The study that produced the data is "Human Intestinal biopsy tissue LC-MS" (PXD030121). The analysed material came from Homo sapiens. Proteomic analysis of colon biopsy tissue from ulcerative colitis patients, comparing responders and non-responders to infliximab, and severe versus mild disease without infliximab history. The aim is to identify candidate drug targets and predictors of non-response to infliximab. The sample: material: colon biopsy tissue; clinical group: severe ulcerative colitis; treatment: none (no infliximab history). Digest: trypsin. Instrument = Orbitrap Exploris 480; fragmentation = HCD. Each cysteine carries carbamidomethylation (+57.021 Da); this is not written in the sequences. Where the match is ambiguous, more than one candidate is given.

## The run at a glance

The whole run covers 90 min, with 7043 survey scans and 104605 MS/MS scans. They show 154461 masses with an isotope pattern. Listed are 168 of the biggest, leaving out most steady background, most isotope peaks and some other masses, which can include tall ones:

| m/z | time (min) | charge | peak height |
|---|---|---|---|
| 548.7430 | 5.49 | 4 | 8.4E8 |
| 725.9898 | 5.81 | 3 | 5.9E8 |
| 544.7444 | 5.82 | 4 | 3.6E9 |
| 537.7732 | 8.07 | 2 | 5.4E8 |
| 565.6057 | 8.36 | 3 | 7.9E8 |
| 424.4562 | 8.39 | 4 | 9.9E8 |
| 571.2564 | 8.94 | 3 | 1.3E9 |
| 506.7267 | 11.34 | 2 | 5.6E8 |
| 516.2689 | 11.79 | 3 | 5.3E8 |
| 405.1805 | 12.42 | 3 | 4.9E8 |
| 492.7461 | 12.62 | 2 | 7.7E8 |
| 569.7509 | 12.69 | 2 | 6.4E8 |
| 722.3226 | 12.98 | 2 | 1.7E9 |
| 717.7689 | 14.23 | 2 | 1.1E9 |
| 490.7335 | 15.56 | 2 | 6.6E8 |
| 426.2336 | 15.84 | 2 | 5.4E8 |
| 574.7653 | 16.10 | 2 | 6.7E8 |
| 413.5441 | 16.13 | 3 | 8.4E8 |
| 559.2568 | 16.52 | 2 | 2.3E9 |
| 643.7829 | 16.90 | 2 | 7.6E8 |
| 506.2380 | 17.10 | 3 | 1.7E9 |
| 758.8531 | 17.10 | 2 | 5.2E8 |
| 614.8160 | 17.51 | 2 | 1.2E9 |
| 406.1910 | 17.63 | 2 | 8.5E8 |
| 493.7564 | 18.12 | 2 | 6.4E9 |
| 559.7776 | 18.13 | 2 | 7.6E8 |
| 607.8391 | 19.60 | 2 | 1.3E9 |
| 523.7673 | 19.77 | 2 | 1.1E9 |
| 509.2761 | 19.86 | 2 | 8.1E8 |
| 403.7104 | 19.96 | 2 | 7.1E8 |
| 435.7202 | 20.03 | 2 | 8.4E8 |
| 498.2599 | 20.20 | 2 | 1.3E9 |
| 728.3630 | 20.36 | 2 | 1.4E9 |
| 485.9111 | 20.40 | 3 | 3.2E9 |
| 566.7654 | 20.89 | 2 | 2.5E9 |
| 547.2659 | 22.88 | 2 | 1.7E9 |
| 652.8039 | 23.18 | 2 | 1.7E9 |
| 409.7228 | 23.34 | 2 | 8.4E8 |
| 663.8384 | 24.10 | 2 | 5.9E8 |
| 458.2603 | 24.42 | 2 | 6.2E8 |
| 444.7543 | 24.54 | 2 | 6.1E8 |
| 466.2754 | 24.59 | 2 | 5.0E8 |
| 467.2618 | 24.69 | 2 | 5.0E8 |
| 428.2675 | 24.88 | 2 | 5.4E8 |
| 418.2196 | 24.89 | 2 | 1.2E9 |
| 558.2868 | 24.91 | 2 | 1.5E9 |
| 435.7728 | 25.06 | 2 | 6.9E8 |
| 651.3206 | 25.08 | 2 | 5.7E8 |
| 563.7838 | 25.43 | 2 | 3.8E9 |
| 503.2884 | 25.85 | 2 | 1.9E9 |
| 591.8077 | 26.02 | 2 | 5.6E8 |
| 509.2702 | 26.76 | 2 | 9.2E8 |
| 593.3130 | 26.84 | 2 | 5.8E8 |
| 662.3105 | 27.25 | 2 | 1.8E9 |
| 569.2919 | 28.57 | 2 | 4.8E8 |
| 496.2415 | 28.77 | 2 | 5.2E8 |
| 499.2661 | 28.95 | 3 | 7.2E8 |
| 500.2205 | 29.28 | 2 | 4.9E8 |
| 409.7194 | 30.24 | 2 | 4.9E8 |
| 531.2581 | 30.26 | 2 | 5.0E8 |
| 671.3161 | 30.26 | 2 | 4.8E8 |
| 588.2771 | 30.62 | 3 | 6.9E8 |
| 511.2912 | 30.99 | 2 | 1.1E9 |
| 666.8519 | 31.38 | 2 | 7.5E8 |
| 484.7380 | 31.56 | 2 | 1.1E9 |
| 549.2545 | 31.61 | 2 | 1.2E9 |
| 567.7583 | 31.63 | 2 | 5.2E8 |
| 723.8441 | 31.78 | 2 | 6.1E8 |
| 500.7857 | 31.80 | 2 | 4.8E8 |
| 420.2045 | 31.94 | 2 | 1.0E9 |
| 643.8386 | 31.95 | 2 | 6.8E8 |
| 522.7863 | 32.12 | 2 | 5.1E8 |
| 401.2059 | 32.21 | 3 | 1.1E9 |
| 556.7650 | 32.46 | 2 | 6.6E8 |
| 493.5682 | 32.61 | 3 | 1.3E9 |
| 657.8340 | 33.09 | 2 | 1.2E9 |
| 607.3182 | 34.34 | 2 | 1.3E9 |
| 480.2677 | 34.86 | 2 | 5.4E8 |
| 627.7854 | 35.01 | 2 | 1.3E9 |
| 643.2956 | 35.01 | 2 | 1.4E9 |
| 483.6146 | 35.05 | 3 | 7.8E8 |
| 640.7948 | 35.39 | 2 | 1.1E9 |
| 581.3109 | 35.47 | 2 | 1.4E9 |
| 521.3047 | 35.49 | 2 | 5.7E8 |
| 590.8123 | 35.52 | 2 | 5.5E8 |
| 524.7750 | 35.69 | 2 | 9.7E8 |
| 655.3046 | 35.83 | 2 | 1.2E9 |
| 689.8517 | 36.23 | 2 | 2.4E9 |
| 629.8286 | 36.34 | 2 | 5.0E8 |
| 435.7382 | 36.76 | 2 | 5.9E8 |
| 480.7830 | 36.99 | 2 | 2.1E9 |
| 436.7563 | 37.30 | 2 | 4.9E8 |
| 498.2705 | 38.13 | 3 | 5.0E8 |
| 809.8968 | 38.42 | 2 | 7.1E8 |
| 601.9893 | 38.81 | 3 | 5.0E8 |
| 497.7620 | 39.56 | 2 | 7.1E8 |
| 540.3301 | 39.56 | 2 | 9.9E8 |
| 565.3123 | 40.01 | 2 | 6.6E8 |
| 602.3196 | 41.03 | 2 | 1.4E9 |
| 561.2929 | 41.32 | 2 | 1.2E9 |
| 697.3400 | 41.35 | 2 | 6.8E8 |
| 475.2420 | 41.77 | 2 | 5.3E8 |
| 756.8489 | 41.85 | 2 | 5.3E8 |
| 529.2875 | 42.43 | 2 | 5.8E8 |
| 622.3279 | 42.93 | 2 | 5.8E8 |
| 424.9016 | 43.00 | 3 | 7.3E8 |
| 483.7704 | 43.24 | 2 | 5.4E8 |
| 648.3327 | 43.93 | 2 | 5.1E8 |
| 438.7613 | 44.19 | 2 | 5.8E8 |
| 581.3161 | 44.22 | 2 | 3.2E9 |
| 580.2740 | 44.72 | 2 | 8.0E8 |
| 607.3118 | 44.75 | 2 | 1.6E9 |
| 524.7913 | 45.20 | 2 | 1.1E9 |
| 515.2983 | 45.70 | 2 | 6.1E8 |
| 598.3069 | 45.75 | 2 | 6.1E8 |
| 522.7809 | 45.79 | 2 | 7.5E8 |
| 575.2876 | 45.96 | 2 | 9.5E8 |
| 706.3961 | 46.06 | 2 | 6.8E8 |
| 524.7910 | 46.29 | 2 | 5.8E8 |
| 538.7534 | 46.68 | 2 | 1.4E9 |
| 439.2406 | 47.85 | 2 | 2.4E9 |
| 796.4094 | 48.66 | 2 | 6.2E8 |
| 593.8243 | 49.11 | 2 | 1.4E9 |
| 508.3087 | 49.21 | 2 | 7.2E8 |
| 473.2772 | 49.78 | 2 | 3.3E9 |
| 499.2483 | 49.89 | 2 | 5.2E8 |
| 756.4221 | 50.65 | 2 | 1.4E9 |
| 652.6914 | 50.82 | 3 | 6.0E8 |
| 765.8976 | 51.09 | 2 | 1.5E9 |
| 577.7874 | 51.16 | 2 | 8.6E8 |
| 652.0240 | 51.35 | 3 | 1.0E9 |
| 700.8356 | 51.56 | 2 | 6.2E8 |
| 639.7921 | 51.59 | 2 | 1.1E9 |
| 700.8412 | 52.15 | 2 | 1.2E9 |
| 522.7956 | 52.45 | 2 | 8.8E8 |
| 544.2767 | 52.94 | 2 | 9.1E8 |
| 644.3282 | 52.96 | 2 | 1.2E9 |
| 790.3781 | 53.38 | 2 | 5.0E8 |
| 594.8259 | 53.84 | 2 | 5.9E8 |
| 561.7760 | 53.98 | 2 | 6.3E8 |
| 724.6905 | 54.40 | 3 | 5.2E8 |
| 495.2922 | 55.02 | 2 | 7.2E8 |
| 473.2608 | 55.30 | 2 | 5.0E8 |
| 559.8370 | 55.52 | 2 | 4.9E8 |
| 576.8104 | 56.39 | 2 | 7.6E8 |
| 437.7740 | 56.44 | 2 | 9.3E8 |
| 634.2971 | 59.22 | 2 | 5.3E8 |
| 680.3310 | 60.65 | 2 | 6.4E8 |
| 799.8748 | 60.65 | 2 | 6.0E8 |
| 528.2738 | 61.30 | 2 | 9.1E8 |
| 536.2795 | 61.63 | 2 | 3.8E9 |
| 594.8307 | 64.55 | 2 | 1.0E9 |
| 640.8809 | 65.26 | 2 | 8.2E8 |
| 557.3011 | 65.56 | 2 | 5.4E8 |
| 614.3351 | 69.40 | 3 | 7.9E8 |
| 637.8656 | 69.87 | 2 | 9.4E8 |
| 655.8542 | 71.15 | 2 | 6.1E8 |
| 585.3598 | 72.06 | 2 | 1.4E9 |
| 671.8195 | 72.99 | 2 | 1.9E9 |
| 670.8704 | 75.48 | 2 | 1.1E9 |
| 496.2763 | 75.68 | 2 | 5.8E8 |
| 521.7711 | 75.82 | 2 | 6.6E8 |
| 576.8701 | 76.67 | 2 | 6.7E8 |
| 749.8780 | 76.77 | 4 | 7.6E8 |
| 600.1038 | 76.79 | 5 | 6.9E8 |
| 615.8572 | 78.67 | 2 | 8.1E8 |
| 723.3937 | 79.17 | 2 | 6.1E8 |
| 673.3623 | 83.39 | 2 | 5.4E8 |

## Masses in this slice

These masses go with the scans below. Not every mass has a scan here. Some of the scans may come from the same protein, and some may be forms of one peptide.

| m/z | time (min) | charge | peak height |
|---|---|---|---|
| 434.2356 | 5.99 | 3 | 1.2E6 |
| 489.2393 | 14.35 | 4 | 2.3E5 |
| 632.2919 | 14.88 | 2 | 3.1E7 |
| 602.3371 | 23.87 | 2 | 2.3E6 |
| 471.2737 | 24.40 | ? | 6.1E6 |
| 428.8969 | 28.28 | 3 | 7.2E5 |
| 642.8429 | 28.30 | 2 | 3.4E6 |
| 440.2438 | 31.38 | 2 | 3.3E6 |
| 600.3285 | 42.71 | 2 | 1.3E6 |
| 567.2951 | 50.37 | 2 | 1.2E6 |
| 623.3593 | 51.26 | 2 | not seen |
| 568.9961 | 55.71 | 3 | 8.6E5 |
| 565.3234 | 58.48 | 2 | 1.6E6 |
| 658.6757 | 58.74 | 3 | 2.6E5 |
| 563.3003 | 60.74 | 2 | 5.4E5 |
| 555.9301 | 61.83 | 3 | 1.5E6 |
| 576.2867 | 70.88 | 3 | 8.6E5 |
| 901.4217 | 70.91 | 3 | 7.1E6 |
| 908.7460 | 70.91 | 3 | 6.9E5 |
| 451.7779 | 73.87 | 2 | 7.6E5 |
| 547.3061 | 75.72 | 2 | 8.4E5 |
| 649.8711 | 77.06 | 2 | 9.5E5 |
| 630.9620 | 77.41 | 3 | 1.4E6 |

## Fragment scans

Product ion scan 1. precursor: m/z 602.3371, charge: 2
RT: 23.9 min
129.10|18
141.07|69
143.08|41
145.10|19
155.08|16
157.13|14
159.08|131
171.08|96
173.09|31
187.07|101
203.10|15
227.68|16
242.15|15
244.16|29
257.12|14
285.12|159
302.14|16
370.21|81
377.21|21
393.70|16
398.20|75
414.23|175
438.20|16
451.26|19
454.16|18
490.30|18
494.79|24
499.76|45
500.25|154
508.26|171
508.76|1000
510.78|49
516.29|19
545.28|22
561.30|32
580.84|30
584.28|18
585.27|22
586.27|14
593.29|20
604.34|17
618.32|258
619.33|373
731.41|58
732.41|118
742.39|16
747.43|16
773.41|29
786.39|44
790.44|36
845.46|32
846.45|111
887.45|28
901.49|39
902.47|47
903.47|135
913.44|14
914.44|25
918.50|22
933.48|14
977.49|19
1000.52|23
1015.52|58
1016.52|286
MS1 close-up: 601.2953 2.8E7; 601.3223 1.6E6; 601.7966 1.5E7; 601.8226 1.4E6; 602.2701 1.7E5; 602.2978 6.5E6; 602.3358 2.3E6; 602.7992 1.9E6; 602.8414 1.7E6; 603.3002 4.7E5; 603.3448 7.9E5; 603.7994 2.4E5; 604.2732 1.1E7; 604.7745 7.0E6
Putative peptide: TALQK(carb)EITTR
Confidence in the match: 35%
Matched peaks:
129.10|18 "?"
141.07|69 "?"
143.08|41 "?"
145.10|19 "a2"
155.08|16 "b2-18"
157.13|14 "?"
159.08|131 "?"
171.08|96 "?"
173.09|31 "b2"
187.07|101 "?"
203.10|15 "?"
227.68|16 "?"
242.15|15 "?"
244.16|29 "?"
257.12|14 "?"
285.12|159 "?"
302.14|16 "?"
370.21|81 "?"
377.21|21 "y3"
393.70|16 "?"
398.20|75 "?"
414.23|175 "b4"
438.20|16 "?"
451.26|19 "?"
454.16|18 "?"
490.30|18 "y4"
494.79|24 "?"
499.76|45 "?"
500.25|154 "?"
508.26|171 "?"
508.76|1000 "?"
510.78|49 "?"
516.29|19 "y8^2"
545.28|22 "?"
561.30|32 "?"
580.84|30 "?"
584.28|18 "?"
585.27|22 "?"
586.27|14 "?"
593.29|20 "?"
604.34|17 "?"
618.32|258 "?"
619.33|373 "?"
731.41|58 "?"
732.41|118 "?"
742.39|16 "?"
747.43|16 "?"
773.41|29 "y6-17"
786.39|44 "?"
790.44|36 "y6"
845.46|32 "?"
846.45|111 "?"
887.45|28 "?"
901.49|39 "?"
902.47|47 "?"
903.47|135 "?"
913.44|14 "?"
914.44|25 "?"
918.50|22 "y7"
933.48|14 "?"
977.49|19 "?"
1000.52|23 "?"
1015.52|58 "?"
1016.52|286 "?"

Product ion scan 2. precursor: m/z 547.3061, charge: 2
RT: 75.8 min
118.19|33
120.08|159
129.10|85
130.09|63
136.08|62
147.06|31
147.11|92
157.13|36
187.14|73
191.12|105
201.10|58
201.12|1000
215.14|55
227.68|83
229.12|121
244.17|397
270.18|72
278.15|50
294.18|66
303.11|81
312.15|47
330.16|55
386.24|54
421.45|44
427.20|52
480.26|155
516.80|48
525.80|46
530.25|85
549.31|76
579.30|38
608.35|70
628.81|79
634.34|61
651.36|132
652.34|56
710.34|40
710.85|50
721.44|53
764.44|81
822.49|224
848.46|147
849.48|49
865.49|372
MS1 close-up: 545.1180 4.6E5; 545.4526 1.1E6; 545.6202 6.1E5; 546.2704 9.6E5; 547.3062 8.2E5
Putative peptide: DITLK(carb)WFK
Confidence in the match: 85%
Matched peaks:
118.19|33 "?"
120.08|159 "immonium F"
129.10|85 "y1-18"
130.09|63 "y1-17"
136.08|62 "?"
147.06|31 "?"
147.11|92 "y1"
157.13|36 "?"
187.14|73 "internal IT-28"
191.12|105 "?"
201.10|58 "?"
201.12|1000 "a2"
215.14|55 "internal IT"
227.68|83 "?"
229.12|121 "b2"
244.17|397 "?"
270.18|72 "?"
278.15|50 "?"
294.18|66 "y2"
303.11|81 "?"
312.15|47 "b3-18"
330.16|55 "b3"
386.24|54 "?"
421.45|44 "?"
427.20|52 "?"
480.26|155 "y3"
516.80|48 "?"
525.80|46 "?"
530.25|85 "?"
549.31|76 "?"
579.30|38 "?"
608.35|70 "?"
628.81|79 "?"
634.34|61 "y4-17"
651.36|132 "y4"
652.34|56 "?"
710.34|40 "?"
710.85|50 "?"
721.44|53 "?"
764.44|81 "y5"
822.49|224 "?"
848.46|147 "y6-17"
849.48|49 "?"
865.49|372 "y6"

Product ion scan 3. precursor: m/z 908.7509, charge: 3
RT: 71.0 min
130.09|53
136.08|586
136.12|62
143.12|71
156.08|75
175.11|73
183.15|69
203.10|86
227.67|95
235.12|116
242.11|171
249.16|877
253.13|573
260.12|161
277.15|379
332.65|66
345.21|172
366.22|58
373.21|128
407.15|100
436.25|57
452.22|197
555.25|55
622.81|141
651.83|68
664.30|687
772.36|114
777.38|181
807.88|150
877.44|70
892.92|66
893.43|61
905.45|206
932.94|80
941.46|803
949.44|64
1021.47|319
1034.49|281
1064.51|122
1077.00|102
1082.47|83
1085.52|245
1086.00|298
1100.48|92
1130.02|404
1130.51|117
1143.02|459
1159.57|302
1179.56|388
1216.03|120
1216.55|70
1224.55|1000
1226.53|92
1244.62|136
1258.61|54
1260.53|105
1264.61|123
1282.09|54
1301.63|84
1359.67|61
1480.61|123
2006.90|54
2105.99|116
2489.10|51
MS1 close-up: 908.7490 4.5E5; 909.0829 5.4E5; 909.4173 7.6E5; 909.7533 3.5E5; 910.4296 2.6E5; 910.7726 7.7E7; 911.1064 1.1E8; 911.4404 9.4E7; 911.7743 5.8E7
Putative peptide: no reliable match

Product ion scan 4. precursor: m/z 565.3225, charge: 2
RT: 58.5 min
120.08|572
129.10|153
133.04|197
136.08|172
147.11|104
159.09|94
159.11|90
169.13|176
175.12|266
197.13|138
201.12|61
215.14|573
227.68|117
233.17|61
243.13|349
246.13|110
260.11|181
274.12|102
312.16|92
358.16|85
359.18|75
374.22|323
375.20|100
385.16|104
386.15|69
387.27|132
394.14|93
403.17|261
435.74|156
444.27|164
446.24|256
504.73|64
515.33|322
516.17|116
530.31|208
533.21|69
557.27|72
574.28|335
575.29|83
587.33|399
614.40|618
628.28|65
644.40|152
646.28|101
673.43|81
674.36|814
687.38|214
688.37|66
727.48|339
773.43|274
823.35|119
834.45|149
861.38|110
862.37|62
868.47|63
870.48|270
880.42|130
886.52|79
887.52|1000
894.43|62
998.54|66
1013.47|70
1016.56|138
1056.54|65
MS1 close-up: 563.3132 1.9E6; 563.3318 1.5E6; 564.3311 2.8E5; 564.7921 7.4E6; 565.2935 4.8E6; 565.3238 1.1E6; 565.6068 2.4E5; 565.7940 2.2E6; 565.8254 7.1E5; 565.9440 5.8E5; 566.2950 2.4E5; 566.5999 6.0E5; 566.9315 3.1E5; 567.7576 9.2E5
Putative peptide: LECLVQLVR
Confidence in the match: 99%
Matched peaks:
120.08|572 "?"
129.10|153 "?"
133.04|197 "immonium C(cam)"
136.08|172 "?"
147.11|104 "?"
159.09|94 "?"
159.11|90 "?"
169.13|176 "?"
175.12|266 "y1"
197.13|138 "?"
201.12|61 "?"
215.14|573 "a2"
227.68|117 "?"
233.17|61 "?"
243.13|349 "b2"
246.13|110 "?"
260.11|181 "?"
274.12|102 "?"
312.16|92 "?"
358.16|85 "?"
359.18|75 "?"
374.22|323 "?"
375.20|100 "?"
385.16|104 "b3-18"
386.15|69 "?"
387.27|132 "y3"
394.14|93 "?"
403.17|261 "b3"
435.74|156 "y7-17^2"
444.27|164 "?"
446.24|256 "?"
504.73|64 "?"
515.33|322 "y4"
516.17|116 "?"
530.31|208 "?"
533.21|69 "?"
557.27|72 "?"
574.28|335 "?"
575.29|83 "?"
587.33|399 "?"
614.40|618 "y5"
628.28|65 "?"
644.40|152 "?"
646.28|101 "?"
673.43|81 "?"
674.36|814 "?"
687.38|214 "?"
688.37|66 "?"
727.48|339 "y6"
773.43|274 "?"
823.35|119 "?"
834.45|149 "?"
861.38|110 "?"
862.37|62 "?"
868.47|63 "?"
870.48|270 "y7-17"
880.42|130 "?"
886.52|79 "?"
887.52|1000 "y7"
894.43|62 "?"
998.54|66 "y8-18"
1013.47|70 "?"
1016.56|138 "y8"
1056.54|65 "?"
Probable co-eluting peptide: MGAVFMDAPVSGGVGAAR [z=3] - b3 = 260.11, b4 = 359.18, y4 = 374.22, y6 = 530.31, y7 = 587.33, y8 = 674.36, y9 = 773.43, b8 = 823.35, y12 = 1056.54

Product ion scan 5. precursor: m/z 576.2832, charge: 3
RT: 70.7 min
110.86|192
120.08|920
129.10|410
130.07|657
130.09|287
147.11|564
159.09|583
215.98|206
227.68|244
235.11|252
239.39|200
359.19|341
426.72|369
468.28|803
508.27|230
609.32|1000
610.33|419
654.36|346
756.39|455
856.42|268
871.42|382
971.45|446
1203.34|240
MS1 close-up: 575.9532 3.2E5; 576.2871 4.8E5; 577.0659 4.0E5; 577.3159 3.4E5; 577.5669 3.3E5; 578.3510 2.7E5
Putative peptide: KPELWSDDFTDFVK
Confidence in the match: 99%
Matched peaks:
110.86|192 "?"
120.08|920 "immonium F"
129.10|410 "y1-18"
130.07|657 "?"
130.09|287 "y1-17"
147.11|564 "y1"
159.09|583 "immonium W"
215.98|206 "?"
227.68|244 "?"
235.11|252 "?"
239.39|200 "?"
359.19|341 "?"
426.72|369 "?"
468.28|803 "b4"
508.27|230 "y4"
609.32|1000 "y5"
610.33|419 "?"
654.36|346 "b5"
756.39|455 "y6"
856.42|268 "b7"
871.42|382 "y7"
971.45|446 "b8"
1203.34|240 "?"

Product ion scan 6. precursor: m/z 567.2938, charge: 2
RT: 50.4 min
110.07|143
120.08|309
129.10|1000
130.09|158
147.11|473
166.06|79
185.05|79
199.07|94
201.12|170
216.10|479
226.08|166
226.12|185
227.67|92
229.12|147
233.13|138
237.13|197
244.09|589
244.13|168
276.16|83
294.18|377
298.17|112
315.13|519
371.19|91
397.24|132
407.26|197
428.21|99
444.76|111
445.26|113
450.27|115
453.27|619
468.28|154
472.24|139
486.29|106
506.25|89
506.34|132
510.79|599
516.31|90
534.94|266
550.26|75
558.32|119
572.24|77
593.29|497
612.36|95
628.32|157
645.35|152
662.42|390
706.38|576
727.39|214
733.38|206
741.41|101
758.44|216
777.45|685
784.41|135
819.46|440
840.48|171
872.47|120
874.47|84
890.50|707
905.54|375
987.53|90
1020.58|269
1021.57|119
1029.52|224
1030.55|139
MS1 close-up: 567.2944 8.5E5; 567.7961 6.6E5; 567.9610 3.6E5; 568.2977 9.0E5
Putative peptide: NEALLSMVEK
Confidence in the match: 99%
Matched peaks:
110.07|143 "?"
120.08|309 "?"
129.10|1000 "y1-18"
130.09|158 "y1-17"
147.11|473 "y1"
166.06|79 "?"
185.05|79 "?"
199.07|94 "?"
201.12|170 "?"
216.10|479 "a2"
226.08|166 "b2-18"
226.12|185 "?"
227.67|92 "?"
229.12|147 "?"
233.13|138 "?"
237.13|197 "?"
244.09|589 "b2"
244.13|168 "?"
276.16|83 "y2"
294.18|377 "?"
298.17|112 "?"
315.13|519 "b3"
371.19|91 "?"
397.24|132 "?"
407.26|197 "?"
428.21|99 "b4"
444.76|111 "?"
445.26|113 "?"
450.27|115 "?"
453.27|619 "?"
468.28|154 "?"
472.24|139 "?"
486.29|106 "?"
506.25|89 "?"
506.34|132 "?"
510.79|599 "?"
516.31|90 "?"
534.94|266 "?"
550.26|75 "?"
558.32|119 "?"
572.24|77 "?"
593.29|497 "y5"
612.36|95 "?"
628.32|157 "b6"
645.35|152 "?"
662.42|390 "?"
706.38|576 "y6"
727.39|214 "?"
733.38|206 "?"
741.41|101 "?"
758.44|216 "?"
777.45|685 "?"
784.41|135 "?"
819.46|440 "y7"
840.48|171 "?"
872.47|120 "y8-18"
874.47|84 "?"
890.50|707 "y8"
905.54|375 "?"
987.53|90 "?"
1020.58|269 "?"
1021.57|119 "?"
1029.52|224 "?"
1030.55|139 "?"

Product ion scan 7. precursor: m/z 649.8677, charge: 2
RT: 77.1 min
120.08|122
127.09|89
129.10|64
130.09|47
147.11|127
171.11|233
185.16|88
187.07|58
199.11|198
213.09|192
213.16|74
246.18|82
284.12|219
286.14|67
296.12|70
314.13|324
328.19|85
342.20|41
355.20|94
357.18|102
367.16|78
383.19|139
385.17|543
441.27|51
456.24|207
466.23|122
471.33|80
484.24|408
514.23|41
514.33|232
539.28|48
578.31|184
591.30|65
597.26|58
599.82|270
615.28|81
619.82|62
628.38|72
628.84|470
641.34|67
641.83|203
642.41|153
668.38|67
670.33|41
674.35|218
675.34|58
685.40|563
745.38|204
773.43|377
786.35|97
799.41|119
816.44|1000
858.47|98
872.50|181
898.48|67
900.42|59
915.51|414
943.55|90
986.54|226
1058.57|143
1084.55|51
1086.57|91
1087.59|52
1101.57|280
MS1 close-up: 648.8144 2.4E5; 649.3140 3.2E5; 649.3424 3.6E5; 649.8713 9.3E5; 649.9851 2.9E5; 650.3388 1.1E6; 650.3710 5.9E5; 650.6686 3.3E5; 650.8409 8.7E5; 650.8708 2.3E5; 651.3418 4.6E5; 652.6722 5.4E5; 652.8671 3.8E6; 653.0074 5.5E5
Putative peptide: VLDLLAPLDSSR
Confidence in the match: 75%
Matched peaks:
120.08|122 "?"
127.09|89 "?"
129.10|64 "?"
130.09|47 "?"
147.11|127 "?"
171.11|233 "?"
185.16|88 "a2"
187.07|58 "?"
199.11|198 "?"
213.09|192 "?"
213.16|74 "b2"
246.18|82 "?"
284.12|219 "?"
286.14|67 "?"
296.12|70 "?"
314.13|324 "?"
328.19|85 "b3"
342.20|41 "?"
355.20|94 "?"
357.18|102 "?"
367.16|78 "?"
383.19|139 "?"
385.17|543 "?"
441.27|51 "b4"
456.24|207 "?"
466.23|122 "?"
471.33|80 "?"
484.24|408 "?"
514.23|41 "?"
514.33|232 "?"
539.28|48 "?"
578.31|184 "?"
591.30|65 "?"
597.26|58 "?"
599.82|270 "?"
615.28|81 "?"
619.82|62 "?"
628.38|72 "?"
628.84|470 "?"
641.34|67 "?"
641.83|203 "?"
642.41|153 "?"
668.38|67 "?"
670.33|41 "?"
674.35|218 "y6"
675.34|58 "?"
685.40|563 "?"
745.38|204 "y7"
773.43|377 "?"
786.35|97 "?"
799.41|119 "?"
816.44|1000 "?"
858.47|98 "y8"
872.50|181 "?"
898.48|67 "?"
900.42|59 "?"
915.51|414 "?"
943.55|90 "?"
986.54|226 "?"
1058.57|143 "?"
1084.55|51 "?"
1086.57|91 "y10"
1087.59|52 "?"
1101.57|280 "?"

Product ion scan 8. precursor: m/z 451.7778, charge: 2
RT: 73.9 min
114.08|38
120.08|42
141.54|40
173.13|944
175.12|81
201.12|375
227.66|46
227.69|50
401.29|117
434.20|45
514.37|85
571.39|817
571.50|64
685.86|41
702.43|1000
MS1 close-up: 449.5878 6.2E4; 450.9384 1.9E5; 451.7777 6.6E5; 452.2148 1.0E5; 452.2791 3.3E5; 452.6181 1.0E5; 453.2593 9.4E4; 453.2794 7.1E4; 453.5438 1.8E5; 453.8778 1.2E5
Putative peptide: SLMGILLR
Confidence in the match: 99%
Matched peaks:
114.08|38 "?"
120.08|42 "?"
141.54|40 "?"
173.13|944 "a2"
175.12|81 "y1"
201.12|375 "b2"
227.66|46 "?"
227.69|50 "?"
401.29|117 "y3"
434.20|45 "?"
514.37|85 "y4"
571.39|817 "y5"
571.50|64 "?"
685.86|41 "?"
702.43|1000 "y6"

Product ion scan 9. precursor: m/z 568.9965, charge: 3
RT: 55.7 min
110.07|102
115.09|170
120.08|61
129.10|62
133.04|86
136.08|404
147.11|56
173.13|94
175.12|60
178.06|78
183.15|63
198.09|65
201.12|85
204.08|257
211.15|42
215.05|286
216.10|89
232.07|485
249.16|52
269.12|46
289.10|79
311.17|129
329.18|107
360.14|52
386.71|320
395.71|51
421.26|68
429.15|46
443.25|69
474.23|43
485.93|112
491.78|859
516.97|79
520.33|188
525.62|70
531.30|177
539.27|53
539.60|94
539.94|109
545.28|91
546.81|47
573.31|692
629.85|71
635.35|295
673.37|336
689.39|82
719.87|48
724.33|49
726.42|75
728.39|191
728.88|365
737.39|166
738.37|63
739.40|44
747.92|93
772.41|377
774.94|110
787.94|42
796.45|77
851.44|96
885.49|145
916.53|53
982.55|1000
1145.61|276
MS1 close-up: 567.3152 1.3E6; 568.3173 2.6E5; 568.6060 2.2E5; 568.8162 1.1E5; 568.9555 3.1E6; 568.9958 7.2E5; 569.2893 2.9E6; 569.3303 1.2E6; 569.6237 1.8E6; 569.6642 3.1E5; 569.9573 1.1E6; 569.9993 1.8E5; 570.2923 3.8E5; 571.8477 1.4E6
Putative peptide: LPNLTHLNLSGNK(carb)LK
Confidence in the match: 40%
Matched peaks:
110.07|102 "immonium H"
115.09|170 "?"
120.08|61 "?"
129.10|62 "y1-18"
133.04|86 "?"
136.08|404 "?"
147.11|56 "y1"
173.13|94 "?"
175.12|60 "?"
178.06|78 "?"
183.15|63 "a2"
198.09|65 "?"
201.12|85 "?"
204.08|257 "?"
211.15|42 "b2"
215.05|286 "?"
216.10|89 "?"
232.07|485 "?"
249.16|52 "?"
269.12|46 "?"
289.10|79 "?"
311.17|129 "?"
329.18|107 "?"
360.14|52 "?"
386.71|320 "?"
395.71|51 "?"
421.26|68 "?"
429.15|46 "?"
443.25|69 "b8-18^2"
474.23|43 "?"
485.93|112 "?"
491.78|859 "?"
516.97|79 "?"
520.33|188 "?"
525.62|70 "?"
531.30|177 "y14^3"
539.27|53 "?"
539.60|94 "?"
539.94|109 "?"
545.28|91 "?"
546.81|47 "?"
573.31|692 "?"
629.85|71 "?"
635.35|295 "?"
673.37|336 "?"
689.39|82 "y6"
719.87|48 "?"
724.33|49 "?"
726.42|75 "?"
728.39|191 "?"
728.88|365 "?"
737.39|166 "?"
738.37|63 "?"
739.40|44 "y13-17^2"
747.92|93 "y13^2"
772.41|377 "?"
774.94|110 "?"
787.94|42 "y14-17^2"
796.45|77 "y14^2"
851.44|96 "?"
885.49|145 "b8-18"
916.53|53 "y8"
982.55|1000 "?"
1145.61|276 "?"

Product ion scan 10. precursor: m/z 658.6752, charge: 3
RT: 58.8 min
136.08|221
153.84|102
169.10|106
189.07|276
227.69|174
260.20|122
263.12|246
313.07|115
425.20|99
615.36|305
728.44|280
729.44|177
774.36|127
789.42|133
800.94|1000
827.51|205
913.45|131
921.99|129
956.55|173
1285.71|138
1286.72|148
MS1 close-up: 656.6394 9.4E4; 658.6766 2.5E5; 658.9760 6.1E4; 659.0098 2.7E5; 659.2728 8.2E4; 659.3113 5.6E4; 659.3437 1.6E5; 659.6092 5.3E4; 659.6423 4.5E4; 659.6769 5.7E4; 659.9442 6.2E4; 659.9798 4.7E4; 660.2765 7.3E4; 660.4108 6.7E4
Putative peptide: MGGQPAFTDLEVITNRPK
Confidence in the match: 90%
Matched peaks:
136.08|221 "?"
153.84|102 "?"
169.10|106 "internal PA"
189.07|276 "b2"
227.69|174 "?"
260.20|122 "?"
263.12|246 "?"
313.07|115 "?"
425.20|99 "?"
615.36|305 "y5"
728.44|280 "y6"
729.44|177 "?"
774.36|127 "?"
789.42|133 "?"
800.94|1000 "y14^2"
827.51|205 "y7"
913.45|131 "?"
921.99|129 "y17^2"
956.55|173 "y8"
1285.71|138 "y11"
1286.72|148 "?"

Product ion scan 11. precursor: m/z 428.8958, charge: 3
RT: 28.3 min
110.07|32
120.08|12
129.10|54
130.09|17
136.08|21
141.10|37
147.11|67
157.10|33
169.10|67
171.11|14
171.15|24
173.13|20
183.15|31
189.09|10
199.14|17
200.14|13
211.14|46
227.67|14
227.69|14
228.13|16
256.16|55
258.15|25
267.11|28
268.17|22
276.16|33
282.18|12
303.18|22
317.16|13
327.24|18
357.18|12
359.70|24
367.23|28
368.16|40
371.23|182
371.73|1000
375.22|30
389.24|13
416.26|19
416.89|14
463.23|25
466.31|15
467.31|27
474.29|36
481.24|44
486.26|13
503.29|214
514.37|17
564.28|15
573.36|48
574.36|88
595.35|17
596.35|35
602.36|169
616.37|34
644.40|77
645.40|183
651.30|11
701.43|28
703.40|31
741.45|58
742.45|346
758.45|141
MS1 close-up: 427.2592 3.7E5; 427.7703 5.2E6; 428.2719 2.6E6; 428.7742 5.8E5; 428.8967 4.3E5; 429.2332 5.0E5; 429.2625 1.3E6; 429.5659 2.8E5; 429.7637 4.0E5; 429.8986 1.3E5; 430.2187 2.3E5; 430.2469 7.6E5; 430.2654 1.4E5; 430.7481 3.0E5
Putative peptide: HETLTSLNLEK
Confidence in the match: 99%
Matched peaks:
110.07|32 "immonium H"
120.08|12 "?"
129.10|54 "y1-18"
130.09|17 "y1-17"
136.08|21 "?"
141.10|37 "?"
147.11|67 "y1"
157.10|33 "?"
169.10|67 "?"
171.11|14 "?"
171.15|24 "?"
173.13|20 "?"
183.15|31 "?"
189.09|10 "?"
199.14|17 "?"
200.14|13 "?"
211.14|46 "?"
227.67|14 "?"
227.69|14 "?"
228.13|16 "?"
256.16|55 "?"
258.15|25 "y2-18"
267.11|28 "b2"
268.17|22 "?"
276.16|33 "y2"
282.18|12 "?"
303.18|22 "?"
317.16|13 "?"
327.24|18 "?"
357.18|12 "internal NLE"
359.70|24 "?"
367.23|28 "?"
368.16|40 "b3"
371.23|182 "y3-18"
371.73|1000 "?"
375.22|30 "?"
389.24|13 "y3"
416.26|19 "?"
416.89|14 "?"
463.23|25 "b4-18"
466.31|15 "?"
467.31|27 "?"
474.29|36 "?"
481.24|44 "b4"
486.26|13 "y4-17"
503.29|214 "y4"
514.37|17 "?"
564.28|15 "b5-18"
573.36|48 "?"
574.36|88 "?"
595.35|17 "?"
596.35|35 "?"
602.36|169 "?"
616.37|34 "y5"
644.40|77 "?"
645.40|183 "?"
651.30|11 "b6-18"
701.43|28 "?"
703.40|31 "y6"
741.45|58 "?"
742.45|346 "?"
758.45|141 "?"
Probable co-eluting peptide: IPAVVVEK [z=2] - b2 = 211.14, b3 = 282.18, y3 = 375.22, y4 = 474.29, y5 = 573.36, y6 = 644.40, y7 = 741.45

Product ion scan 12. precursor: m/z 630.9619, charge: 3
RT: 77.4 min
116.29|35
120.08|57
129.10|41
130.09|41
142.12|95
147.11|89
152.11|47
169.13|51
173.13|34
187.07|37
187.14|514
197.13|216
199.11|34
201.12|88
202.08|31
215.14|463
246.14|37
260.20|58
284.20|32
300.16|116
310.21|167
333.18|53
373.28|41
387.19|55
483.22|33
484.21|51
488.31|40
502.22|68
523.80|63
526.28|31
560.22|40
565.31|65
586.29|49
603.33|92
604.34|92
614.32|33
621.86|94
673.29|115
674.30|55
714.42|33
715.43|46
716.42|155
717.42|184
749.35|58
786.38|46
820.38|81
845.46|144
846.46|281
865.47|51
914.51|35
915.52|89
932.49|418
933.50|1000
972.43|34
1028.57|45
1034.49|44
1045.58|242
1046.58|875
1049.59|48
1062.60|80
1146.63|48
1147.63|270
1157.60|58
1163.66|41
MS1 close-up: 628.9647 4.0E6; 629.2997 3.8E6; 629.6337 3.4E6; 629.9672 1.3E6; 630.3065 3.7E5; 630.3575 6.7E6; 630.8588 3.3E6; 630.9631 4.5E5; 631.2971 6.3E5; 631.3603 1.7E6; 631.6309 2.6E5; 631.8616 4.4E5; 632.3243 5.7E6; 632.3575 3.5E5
Putative peptide: TQNDVDIADVAYYFEK
Confidence in the match: 90%
Matched peaks:
116.29|35 "?"
120.08|57 "immonium F"
129.10|41 "y1-18"
130.09|41 "y1-17"
142.12|95 "?"
147.11|89 "y1"
152.11|47 "?"
169.13|51 "?"
173.13|34 "?"
187.07|37 "?"
187.14|514 "?"
197.13|216 "?"
199.11|34 "?"
201.12|88 "?"
202.08|31 "?"
215.14|463 "?"
246.14|37 "?"
260.20|58 "?"
284.20|32 "?"
300.16|116 "?"
310.21|167 "?"
333.18|53 "?"
373.28|41 "?"
387.19|55 "?"
483.22|33 "?"
484.21|51 "?"
488.31|40 "?"
502.22|68 "?"
523.80|63 "?"
526.28|31 "?"
560.22|40 "?"
565.31|65 "?"
586.29|49 "y4"
603.33|92 "?"
604.34|92 "?"
614.32|33 "?"
621.86|94 "?"
673.29|115 "b6"
674.30|55 "?"
714.42|33 "?"
715.43|46 "?"
716.42|155 "?"
717.42|184 "?"
749.35|58 "y5"
786.38|46 "?"
820.38|81 "y6"
845.46|144 "?"
846.46|281 "?"
865.47|51 "?"
914.51|35 "?"
915.52|89 "?"
932.49|418 "?"
933.50|1000 "?"
972.43|34 "b9"
1028.57|45 "?"
1034.49|44 "y8"
1045.58|242 "?"
1046.58|875 "?"
1049.59|48 "?"
1062.60|80 "?"
1146.63|48 "?"
1147.63|270 "?"
1157.60|58 "?"
1163.66|41 "?"
Probable co-eluting peptide: LTLSELDDIIK [z=2] - b2 = 215.14, y2 = 260.20, y3 = 373.28, y4 = 488.31, y5 = 603.33, y6 = 716.42, y7 = 845.46, y8 = 932.49, y9 = 1045.58, y10 = 1146.63

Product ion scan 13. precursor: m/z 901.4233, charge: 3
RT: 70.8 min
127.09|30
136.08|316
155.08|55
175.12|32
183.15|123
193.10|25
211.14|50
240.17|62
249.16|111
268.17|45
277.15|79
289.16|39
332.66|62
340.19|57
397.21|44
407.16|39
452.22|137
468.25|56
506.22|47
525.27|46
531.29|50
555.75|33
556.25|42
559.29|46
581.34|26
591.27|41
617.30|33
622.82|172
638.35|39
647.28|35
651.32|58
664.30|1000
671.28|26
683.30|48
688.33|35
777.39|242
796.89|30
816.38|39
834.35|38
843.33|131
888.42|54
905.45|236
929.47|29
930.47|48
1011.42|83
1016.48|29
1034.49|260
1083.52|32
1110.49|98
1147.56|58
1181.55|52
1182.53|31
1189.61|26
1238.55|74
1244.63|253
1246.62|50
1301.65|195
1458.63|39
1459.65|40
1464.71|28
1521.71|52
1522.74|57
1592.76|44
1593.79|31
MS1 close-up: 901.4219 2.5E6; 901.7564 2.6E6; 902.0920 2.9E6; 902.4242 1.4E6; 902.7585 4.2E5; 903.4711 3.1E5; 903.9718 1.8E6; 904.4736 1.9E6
Putative peptide: YIYDQCPAVAGYGPIEQLPDYNR
Confidence in the match: 99%
Matched peaks:
127.09|30 "internal GP-28"
136.08|316 "immonium Y"
155.08|55 "internal GP"
175.12|32 "y1"
183.15|123 "internal PI-28"
193.10|25 "?"
211.14|50 "internal PI"
240.17|62 "?"
249.16|111 "a2"
268.17|45 "internal PAV"
277.15|79 "b2"
289.16|39 "y2"
332.66|62 "y5^2"
340.19|57 "internal PIE"
397.21|44 "internal GPIE"
407.16|39 "internal YDQ"
452.22|137 "y3"
468.25|56 "internal PIEQ"
506.22|47 "?"
525.27|46 "?"
531.29|50 "?"
555.75|33 "?"
556.25|42 "?"
559.29|46 "internal PAVAGY"
581.34|26 "?"
591.27|41 "?"
617.30|33 "?"
622.82|172 "y10^2"
638.35|39 "?"
647.28|35 "y5-17"
651.32|58 "y11^2"
664.30|1000 "y5"
671.28|26 "?"
683.30|48 "b5"
688.33|35 "?"
777.39|242 "y6"
796.89|30 "y14^2"
816.38|39 "?"
834.35|38 "?"
843.33|131 "b6"
888.42|54 "y7-17"
905.45|236 "y7"
929.47|29 "?"
930.47|48 "y17^2"
1011.42|83 "b8"
1016.48|29 "y8-18"
1034.49|260 "y8"
1083.52|32 "?"
1110.49|98 "b9"
1147.56|58 "y9"
1181.55|52 "?"
1182.53|31 "?"
1189.61|26 "?"
1238.55|74 "b11"
1244.63|253 "y10"
1246.62|50 "?"
1301.65|195 "y11"
1458.63|39 "b13"
1459.65|40 "?"
1464.71|28 "y12"
1521.71|52 "?"
1522.74|57 "?"
1592.76|44 "y14"
1593.79|31 "?"

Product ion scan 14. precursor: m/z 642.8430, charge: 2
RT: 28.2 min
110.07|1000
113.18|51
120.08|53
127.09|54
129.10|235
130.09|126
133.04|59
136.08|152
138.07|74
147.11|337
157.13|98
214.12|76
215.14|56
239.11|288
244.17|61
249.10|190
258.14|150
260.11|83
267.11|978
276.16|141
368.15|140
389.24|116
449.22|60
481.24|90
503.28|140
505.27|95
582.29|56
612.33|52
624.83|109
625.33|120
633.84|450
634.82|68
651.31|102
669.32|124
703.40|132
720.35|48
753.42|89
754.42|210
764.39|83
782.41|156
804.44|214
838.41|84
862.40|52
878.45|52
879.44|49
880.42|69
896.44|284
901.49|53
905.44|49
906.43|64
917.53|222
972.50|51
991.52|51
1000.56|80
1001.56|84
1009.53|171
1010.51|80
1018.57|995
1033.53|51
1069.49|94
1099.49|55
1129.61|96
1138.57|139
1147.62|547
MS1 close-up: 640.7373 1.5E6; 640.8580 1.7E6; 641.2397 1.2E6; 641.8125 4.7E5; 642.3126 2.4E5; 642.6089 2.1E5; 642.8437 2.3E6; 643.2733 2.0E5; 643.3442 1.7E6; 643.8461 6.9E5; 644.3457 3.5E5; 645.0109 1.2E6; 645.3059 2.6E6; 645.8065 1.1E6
Same neutral mass as scan 11, in a different charge state and at about the same time. Shared peaks include that scan's b2, b3, b4, y1, y2, y3, y4 and y6.
Putative peptide: HETLTSLNLEK
Confidence in the match: 99%
Matched peaks:
110.07|1000 "immonium H"
113.18|51 "?"
120.08|53 "?"
127.09|54 "?"
129.10|235 "y1-18"
130.09|126 "y1-17"
133.04|59 "?"
136.08|152 "?"
138.07|74 "?"
147.11|337 "y1"
157.13|98 "?"
214.12|76 "?"
215.14|56 "internal TL"
239.11|288 "a2"
244.17|61 "?"
249.10|190 "b2-18"
258.14|150 "y2-18"
260.11|83 "?"
267.11|978 "b2"
276.16|141 "y2"
368.15|140 "b3"
389.24|116 "y3"
449.22|60 "?"
481.24|90 "b4"
503.28|140 "y4"
505.27|95 "b9^2"
582.29|56 "b5"
612.33|52 "?"
624.83|109 "?"
625.33|120 "?"
633.84|450 "precursor-18^2"
634.82|68 "?"
651.31|102 "b6-18"
669.32|124 "b6"
703.40|132 "y6"
720.35|48 "?"
753.42|89 "?"
754.42|210 "?"
764.39|83 "b7-18"
782.41|156 "b7"
804.44|214 "y7"
838.41|84 "?"
862.40|52 "?"
878.45|52 "b8-18"
879.44|49 "b8-17"
880.42|69 "?"
896.44|284 "b8"
901.49|53 "?"
905.44|49 "?"
906.43|64 "?"
917.53|222 "y8"
972.50|51 "?"
991.52|51 "b9-18"
1000.56|80 "y9-18"
1001.56|84 "y9-17"
1009.53|171 "b9"
1010.51|80 "?"
1018.57|995 "y9"
1033.53|51 "?"
1069.49|94 "?"
1099.49|55 "?"
1129.61|96 "y10-18"
1138.57|139 "b10"
1147.62|547 "y10"

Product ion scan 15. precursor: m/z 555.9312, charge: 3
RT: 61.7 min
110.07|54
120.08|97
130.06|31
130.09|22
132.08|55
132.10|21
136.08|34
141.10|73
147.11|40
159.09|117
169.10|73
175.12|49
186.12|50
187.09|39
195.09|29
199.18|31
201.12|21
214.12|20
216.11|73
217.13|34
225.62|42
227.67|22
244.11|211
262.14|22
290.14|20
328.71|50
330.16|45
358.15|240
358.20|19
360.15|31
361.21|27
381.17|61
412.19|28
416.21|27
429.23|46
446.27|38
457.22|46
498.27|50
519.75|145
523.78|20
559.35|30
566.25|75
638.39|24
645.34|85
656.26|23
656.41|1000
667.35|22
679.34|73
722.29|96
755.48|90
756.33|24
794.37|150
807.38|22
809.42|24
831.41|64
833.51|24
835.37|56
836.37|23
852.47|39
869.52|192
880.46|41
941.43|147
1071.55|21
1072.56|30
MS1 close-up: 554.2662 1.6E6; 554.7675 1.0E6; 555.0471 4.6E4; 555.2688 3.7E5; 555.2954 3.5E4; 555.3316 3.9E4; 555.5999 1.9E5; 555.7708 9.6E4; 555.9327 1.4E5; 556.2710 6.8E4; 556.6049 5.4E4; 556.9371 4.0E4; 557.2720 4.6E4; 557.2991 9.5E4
Putative peptide: HGWPEDIWFHVDK
Confidence in the match: 99%
Matched peaks:
110.07|54 "immonium H"
120.08|97 "immonium F"
130.06|31 "?"
130.09|22 "y1-17"
132.08|55 "?"
132.10|21 "?"
136.08|34 "?"
141.10|73 "?"
147.11|40 "y1"
159.09|117 "immonium W"
169.10|73 "?"
175.12|49 "?"
186.12|50 "?"
187.09|39 "?"
195.09|29 "b2"
199.18|31 "?"
201.12|21 "?"
214.12|20 "?"
216.11|73 "?"
217.13|34 "?"
225.62|42 "?"
227.67|22 "?"
244.11|211 "?"
262.14|22 "y2"
290.14|20 "?"
328.71|50 "?"
330.16|45 "?"
358.15|240 "?"
358.20|19 "?"
360.15|31 "?"
361.21|27 "y3"
381.17|61 "b3"
412.19|28 "?"
416.21|27 "y6^2"
429.23|46 "?"
446.27|38 "?"
457.22|46 "?"
498.27|50 "y4"
519.75|145 "?"
523.78|20 "?"
559.35|30 "?"
566.25|75 "?"
638.39|24 "?"
645.34|85 "y5"
656.26|23 "?"
656.41|1000 "?"
667.35|22 "?"
679.34|73 "?"
722.29|96 "b6"
755.48|90 "?"
756.33|24 "?"
794.37|150 "?"
807.38|22 "a7"
809.42|24 "?"
831.41|64 "y6"
833.51|24 "?"
835.37|56 "b7"
836.37|23 "?"
852.47|39 "?"
869.52|192 "?"
880.46|41 "?"
941.43|147 "?"
1071.55|21 "?"
1072.56|30 "?"

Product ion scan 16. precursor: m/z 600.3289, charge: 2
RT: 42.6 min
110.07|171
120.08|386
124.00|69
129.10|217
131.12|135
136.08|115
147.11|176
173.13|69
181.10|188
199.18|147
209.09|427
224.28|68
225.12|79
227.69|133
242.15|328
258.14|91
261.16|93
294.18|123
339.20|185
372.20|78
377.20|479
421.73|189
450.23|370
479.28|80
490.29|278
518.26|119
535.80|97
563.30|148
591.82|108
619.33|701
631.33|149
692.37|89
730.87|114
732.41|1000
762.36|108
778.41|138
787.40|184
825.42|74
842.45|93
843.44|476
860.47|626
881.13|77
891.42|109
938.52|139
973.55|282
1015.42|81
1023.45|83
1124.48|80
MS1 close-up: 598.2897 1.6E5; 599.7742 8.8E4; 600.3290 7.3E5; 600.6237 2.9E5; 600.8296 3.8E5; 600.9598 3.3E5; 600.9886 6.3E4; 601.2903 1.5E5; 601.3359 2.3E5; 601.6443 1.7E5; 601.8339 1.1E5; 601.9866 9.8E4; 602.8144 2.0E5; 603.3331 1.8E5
Putative peptide: EPIQLEITEK
Confidence in the match: 99%
Matched peaks:
110.07|171 "?"
120.08|386 "?"
124.00|69 "?"
129.10|217 "y1-18"
131.12|135 "?"
136.08|115 "?"
147.11|176 "y1"
173.13|69 "?"
181.10|188 "?"
199.18|147 "?"
209.09|427 "b2-18"
224.28|68 "?"
225.12|79 "?"
227.69|133 "?"
242.15|328 "internal IQ"
258.14|91 "y2-18"
261.16|93 "?"
294.18|123 "?"
339.20|185 "internal PIQ"
372.20|78 "?"
377.20|479 "y3"
421.73|189 "y7-18^2"
450.23|370 "b4-18"
479.28|80 "?"
490.29|278 "y4"
518.26|119 "?"
535.80|97 "y9^2"
563.30|148 "?"
591.82|108 "precursor-17^2"
619.33|701 "y5"
631.33|149 "?"
692.37|89 "?"
730.87|114 "?"
732.41|1000 "y6"
762.36|108 "?"
778.41|138 "?"
787.40|184 "?"
825.42|74 "?"
842.45|93 "y7-18"
843.44|476 "y7-17"
860.47|626 "y7"
881.13|77 "?"
891.42|109 "?"
938.52|139 "?"
973.55|282 "y8"
1015.42|81 "?"
1023.45|83 "?"
1124.48|80 "?"

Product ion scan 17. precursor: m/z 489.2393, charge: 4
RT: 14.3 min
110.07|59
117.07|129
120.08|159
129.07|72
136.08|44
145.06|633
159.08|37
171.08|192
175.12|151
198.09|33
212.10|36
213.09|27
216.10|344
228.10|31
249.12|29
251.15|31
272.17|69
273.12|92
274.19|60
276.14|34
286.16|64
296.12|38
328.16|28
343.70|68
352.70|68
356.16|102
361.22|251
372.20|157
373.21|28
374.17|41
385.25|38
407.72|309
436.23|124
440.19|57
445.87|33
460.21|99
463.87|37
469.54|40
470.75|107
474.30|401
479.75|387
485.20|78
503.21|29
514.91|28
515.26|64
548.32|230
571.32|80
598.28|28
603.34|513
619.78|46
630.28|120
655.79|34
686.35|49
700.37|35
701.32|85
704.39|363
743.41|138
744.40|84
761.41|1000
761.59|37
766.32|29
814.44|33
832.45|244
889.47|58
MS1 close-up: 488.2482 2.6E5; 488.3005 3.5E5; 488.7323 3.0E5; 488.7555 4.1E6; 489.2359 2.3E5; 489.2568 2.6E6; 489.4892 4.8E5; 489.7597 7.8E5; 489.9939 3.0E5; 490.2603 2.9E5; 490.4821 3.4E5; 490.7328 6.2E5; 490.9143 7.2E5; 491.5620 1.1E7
Putative peptide: GSPDDVEFKSGAGTELSVR via the M+3 peak
Confidence in the match: 99%
Matched peaks:
110.07|59 "?"
117.07|129 "a2"
120.08|159 "immonium F"
129.07|72 "internal GA"
136.08|44 "?"
145.06|633 "b2"
159.08|37 "internal GT"
171.08|192 "?"
175.12|151 "y1"
198.09|33 "internal SGA-18"
212.10|36 "?"
213.09|27 "internal PD"
216.10|344 "internal SGA"
228.10|31 "?"
249.12|29 "?"
251.15|31 "?"
272.17|69 "?"
273.12|92 "internal SGAG"
274.19|60 "y2"
276.14|34 "?"
286.16|64 "?"
296.12|38 "?"
328.16|28 "?"
343.70|68 "y6-18^2"
352.70|68 "y6^2"
356.16|102 "?"
361.22|251 "y3"
372.20|157 "y7-18^2"
373.21|28 "?"
374.17|41 "?"
385.25|38 "?"
407.72|309 "y8-18^2"
436.23|124 "y9-18^2"
440.19|57 "?"
445.87|33 "?"
460.21|99 "?"
463.87|37 "?"
469.54|40 "?"
470.75|107 "?"
474.30|401 "y4"
479.75|387 "y10-18^2"
485.20|78 "?"
503.21|29 "?"
514.91|28 "?"
515.26|64 "?"
548.32|230 "?"
571.32|80 "?"
598.28|28 "?"
603.34|513 "y5"
619.78|46 "?"
630.28|120 "?"
655.79|34 "?"
686.35|49 "?"
700.37|35 "?"
701.32|85 "?"
704.39|363 "y6"
743.41|138 "y7-18"
744.40|84 "?"
761.41|1000 "y7"
761.59|37 "?"
766.32|29 "?"
814.44|33 "y8-18"
832.45|244 "y8"
889.47|58 "y9"

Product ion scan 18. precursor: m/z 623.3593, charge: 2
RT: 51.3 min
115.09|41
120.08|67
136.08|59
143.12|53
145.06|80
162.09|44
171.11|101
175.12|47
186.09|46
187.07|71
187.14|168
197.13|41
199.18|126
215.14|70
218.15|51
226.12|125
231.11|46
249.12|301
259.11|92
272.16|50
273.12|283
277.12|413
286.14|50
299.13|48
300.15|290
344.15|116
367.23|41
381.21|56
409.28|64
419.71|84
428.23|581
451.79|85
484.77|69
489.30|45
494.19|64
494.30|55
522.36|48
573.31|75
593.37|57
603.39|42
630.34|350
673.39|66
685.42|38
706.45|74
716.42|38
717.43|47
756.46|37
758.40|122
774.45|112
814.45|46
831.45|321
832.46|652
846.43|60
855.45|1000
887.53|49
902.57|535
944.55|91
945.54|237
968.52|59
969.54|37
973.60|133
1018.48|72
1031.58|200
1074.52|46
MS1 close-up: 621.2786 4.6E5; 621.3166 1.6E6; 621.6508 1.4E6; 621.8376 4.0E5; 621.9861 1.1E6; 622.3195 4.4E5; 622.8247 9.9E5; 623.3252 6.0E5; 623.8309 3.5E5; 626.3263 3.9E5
Putative peptide: TLGSLTGSQLLR
Confidence in the match: 90%
Matched peaks:
115.09|41 "?"
120.08|67 "?"
136.08|59 "?"
143.12|53 "?"
145.06|80 "?"
162.09|44 "?"
171.11|101 "?"
175.12|47 "y1"
186.09|46 "?"
187.07|71 "?"
187.14|168 "a2"
197.13|41 "b2-18"
199.18|126 "?"
215.14|70 "b2"
218.15|51 "?"
226.12|125 "?"
231.11|46 "?"
249.12|301 "?"
259.11|92 "?"
272.16|50 "b3"
273.12|283 "?"
277.12|413 "?"
286.14|50 "?"
299.13|48 "?"
300.15|290 "?"
344.15|116 "?"
367.23|41 "?"
381.21|56 "?"
409.28|64 "?"
419.71|84 "?"
428.23|581 "?"
451.79|85 "?"
484.77|69 "?"
489.30|45 "?"
494.19|64 "?"
494.30|55 "?"
522.36|48 "?"
573.31|75 "b6"
593.37|57 "?"
603.39|42 "?"
630.34|350 "b7"
673.39|66 "y6"
685.42|38 "?"
706.45|74 "?"
716.42|38 "?"
717.43|47 "?"
756.46|37 "?"
758.40|122 "?"
774.45|112 "y7"
814.45|46 "?"
831.45|321 "?"
832.46|652 "?"
846.43|60 "?"
855.45|1000 "?"
887.53|49 "y8"
902.57|535 "?"
944.55|91 "?"
945.54|237 "?"
968.52|59 "?"
969.54|37 "?"
973.60|133 "?"
1018.48|72 "?"
1031.58|200 "y10"
1074.52|46 "?"

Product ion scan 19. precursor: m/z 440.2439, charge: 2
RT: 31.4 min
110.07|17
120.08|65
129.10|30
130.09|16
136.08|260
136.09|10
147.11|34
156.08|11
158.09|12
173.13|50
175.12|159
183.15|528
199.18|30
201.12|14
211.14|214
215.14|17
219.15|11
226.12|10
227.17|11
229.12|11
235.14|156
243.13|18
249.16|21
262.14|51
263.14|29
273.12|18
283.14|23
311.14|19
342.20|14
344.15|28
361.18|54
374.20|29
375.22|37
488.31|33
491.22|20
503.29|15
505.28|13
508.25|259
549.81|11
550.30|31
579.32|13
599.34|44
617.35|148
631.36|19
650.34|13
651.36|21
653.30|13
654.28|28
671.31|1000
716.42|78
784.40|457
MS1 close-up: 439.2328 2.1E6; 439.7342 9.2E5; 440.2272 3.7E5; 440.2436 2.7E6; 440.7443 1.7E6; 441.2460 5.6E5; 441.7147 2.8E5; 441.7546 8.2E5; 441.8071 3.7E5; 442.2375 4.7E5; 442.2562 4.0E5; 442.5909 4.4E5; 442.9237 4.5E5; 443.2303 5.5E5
Putative peptide: YVELLDK
Confidence in the match: 99%
Matched peaks:
110.07|17 "?"
120.08|65 "?"
129.10|30 "y1-18"
130.09|16 "y1-17"
136.08|260 "immonium Y"
136.09|10 "?"
147.11|34 "y1"
156.08|11 "?"
158.09|12 "?"
173.13|50 "?"
175.12|159 "?"
183.15|528 "?"
199.18|30 "?"
201.12|14 "?"
211.14|214 "?"
215.14|17 "?"
219.15|11 "?"
226.12|10 "?"
227.17|11 "?"
229.12|11 "?"
235.14|156 "a2"
243.13|18 "?"
249.16|21 "?"
262.14|51 "y2"
263.14|29 "b2"
273.12|18 "?"
283.14|23 "?"
311.14|19 "?"
342.20|14 "internal VEL"
344.15|28 "?"
361.18|54 "?"
374.20|29 "?"
375.22|37 "y3"
488.31|33 "y4"
491.22|20 "?"
503.29|15 "?"
505.28|13 "?"
508.25|259 "?"
549.81|11 "?"
550.30|31 "?"
579.32|13 "?"
599.34|44 "y5-18"
617.35|148 "y5"
631.36|19 "?"
650.34|13 "?"
651.36|21 "?"
653.30|13 "?"
654.28|28 "?"
671.31|1000 "?"
716.42|78 "y6"
784.40|457 "?"

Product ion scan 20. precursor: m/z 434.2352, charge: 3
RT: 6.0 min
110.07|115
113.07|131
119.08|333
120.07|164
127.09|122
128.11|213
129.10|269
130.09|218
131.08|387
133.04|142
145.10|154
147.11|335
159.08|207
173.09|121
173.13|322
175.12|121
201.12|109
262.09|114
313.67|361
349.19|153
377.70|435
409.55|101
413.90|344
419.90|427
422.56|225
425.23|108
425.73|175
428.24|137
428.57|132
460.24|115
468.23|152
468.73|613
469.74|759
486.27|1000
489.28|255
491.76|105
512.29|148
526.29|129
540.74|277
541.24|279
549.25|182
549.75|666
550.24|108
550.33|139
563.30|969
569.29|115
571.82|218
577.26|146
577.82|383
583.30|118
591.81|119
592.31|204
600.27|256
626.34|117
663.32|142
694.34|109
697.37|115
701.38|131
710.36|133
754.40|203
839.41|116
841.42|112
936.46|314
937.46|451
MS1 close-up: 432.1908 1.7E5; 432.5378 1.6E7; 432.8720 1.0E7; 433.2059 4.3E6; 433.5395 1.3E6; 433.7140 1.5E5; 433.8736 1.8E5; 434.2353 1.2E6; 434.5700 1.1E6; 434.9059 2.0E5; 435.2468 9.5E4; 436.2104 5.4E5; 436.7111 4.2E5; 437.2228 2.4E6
Putative peptide: GTK(carb)NRPGSALEK
Confidence in the match: 90%
Matched peaks:
110.07|115 "?"
113.07|131 "?"
119.08|333 "?"
120.07|164 "?"
127.09|122 "?"
128.11|213 "?"
129.10|269 "y1-18"
130.09|218 "y1-17"
131.08|387 "a2"
133.04|142 "?"
145.10|154 "?"
147.11|335 "y1"
159.08|207 "b2"
173.09|121 "?"
173.13|322 "?"
175.12|121 "?"
201.12|109 "?"
262.09|114 "?"
313.67|361 "?"
349.19|153 "b6^2"
377.70|435 "b7^2"
409.55|101 "?"
413.90|344 "?"
419.90|427 "?"
422.56|225 "?"
425.23|108 "?"
425.73|175 "?"
428.24|137 "precursor-18^3"
428.57|132 "precursor-17^3"
460.24|115 "?"
468.23|152 "?"
468.73|613 "?"
469.74|759 "?"
486.27|1000 "y9^2"
489.28|255 "?"
491.76|105 "?"
512.29|148 "?"
526.29|129 "?"
540.74|277 "?"
541.24|279 "?"
549.25|182 "?"
549.75|666 "?"
550.24|108 "?"
550.33|139 "?"
563.30|969 "y10-17^2"
569.29|115 "b11-17^2"
571.82|218 "y10^2"
577.26|146 "?"
577.82|383 "?"
583.30|118 "b5-17"
591.81|119 "?"
592.31|204 "?"
600.27|256 "?"
626.34|117 "?"
663.32|142 "?"
694.34|109 "?"
697.37|115 "b6"
701.38|131 "y7"
710.36|133 "?"
754.40|203 "b7"
839.41|116 "?"
841.42|112 "b8"
936.46|314 "?"
937.46|451 "?"

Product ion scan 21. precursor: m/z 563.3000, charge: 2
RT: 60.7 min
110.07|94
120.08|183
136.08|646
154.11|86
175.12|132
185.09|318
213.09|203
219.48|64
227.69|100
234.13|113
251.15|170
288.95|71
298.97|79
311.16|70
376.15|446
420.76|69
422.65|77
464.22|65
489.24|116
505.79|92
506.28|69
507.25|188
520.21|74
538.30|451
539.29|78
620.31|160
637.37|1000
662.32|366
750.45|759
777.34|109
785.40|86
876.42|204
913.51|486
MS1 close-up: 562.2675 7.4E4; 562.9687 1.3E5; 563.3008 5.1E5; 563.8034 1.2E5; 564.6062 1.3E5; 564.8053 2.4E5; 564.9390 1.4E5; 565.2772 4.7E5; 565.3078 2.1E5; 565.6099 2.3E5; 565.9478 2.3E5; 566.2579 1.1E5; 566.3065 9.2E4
Putative peptide: DPYLVSYLR
Confidence in the match: 99%
Matched peaks:
110.07|94 "?"
120.08|183 "?"
136.08|646 "immonium Y"
154.11|86 "?"
175.12|132 "y1"
185.09|318 "a2"
213.09|203 "b2"
219.48|64 "?"
227.69|100 "?"
234.13|113 "?"
251.15|170 "?"
288.95|71 "?"
298.97|79 "?"
311.16|70 "?"
376.15|446 "b3"
420.76|69 "?"
422.65|77 "?"
464.22|65 "?"
489.24|116 "b4"
505.79|92 "y8^2"
506.28|69 "?"
507.25|188 "?"
520.21|74 "?"
538.30|451 "y4"
539.29|78 "?"
620.31|160 "?"
637.37|1000 "y5"
662.32|366 "?"
750.45|759 "y6"
777.34|109 "?"
785.40|86 "?"
876.42|204 "?"
913.51|486 "y7"

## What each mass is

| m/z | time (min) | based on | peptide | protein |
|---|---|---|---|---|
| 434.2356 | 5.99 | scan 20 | GTK(carb)NRPGSALEK | UQCRC1 |
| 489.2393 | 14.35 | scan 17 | GSPDDVEFKSGAGTELSVR via the M+3 peak | SIRPA (or a close relative) |
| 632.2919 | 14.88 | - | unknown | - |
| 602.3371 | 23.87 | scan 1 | TALQK(carb)EITTR (only a guess) | EPCAM, if the peptide is right |
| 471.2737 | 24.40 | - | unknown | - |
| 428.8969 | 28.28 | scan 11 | HETLTSLNLEK | FAM162A |
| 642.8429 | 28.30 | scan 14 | HETLTSLNLEK | FAM162A |
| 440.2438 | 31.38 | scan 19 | YVELLDK | AP1S2 (or a close relative) |
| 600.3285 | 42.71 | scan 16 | EPIQLEITEK | CARD8 |
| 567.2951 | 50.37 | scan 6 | NEALLSMVEK | CARD8 |
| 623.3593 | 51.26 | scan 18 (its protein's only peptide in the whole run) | TLGSLTGSQLLR | EPS8L3 (rests on one peptide) |
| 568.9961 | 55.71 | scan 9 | LPNLTHLNLSGNK(carb)LK (only a guess) | ANP32B, if the peptide is right |
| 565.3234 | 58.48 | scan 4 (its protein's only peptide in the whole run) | LECLVQLVR | ANKRD10 (rests on one peptide) |
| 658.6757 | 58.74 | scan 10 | MGGQPAFTDLEVITNRPK | AKAP9 |
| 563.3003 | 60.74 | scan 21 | DPYLVSYLR | CARD8 |
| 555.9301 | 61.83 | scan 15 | HGWPEDIWFHVDK | CCDC25 |
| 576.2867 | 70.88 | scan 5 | KPELWSDDFTDFVK | STK3 |
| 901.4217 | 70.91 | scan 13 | YIYDQCPAVAGYGPIEQLPDYNR | UQCRC1 |
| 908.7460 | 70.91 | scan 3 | unknown | - |
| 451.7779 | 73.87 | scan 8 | SLMGILLR | CARD8 |
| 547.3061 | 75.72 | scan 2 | DITLK(carb)WFK | SIRPA (or a close relative) |
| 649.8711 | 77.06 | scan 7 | VLDLLAPLDSSR (uncertain) | ZC3H7B, if the peptide is right |
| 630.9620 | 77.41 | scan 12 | TQNDVDIADVAYYFEK | EPCAM |

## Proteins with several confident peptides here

- Scans 2 and 17: 2 peptides of Tyrosine-protein phosphatase non-receptor type substrate 1 (SIRPA, P78324). These scans cover residues 127-145 and 179-186 of its 504 residues. Each could also come from a close relative.
- Scans 6, 8, 16 and 21: 4 peptides of Caspase recruitment domain-containing protein 8 (CARD8, Q9Y2G2). These scans cover residues 297-304, 412-421, 499-508 and 525-533 of its 537 residues.
- Scans 13 and 20: 2 peptides of Cytochrome b-c1 complex subunit 1, mitochondrial (UQCRC1, P31930). These scans cover residues 100-111 and 448-470 of its 480 residues.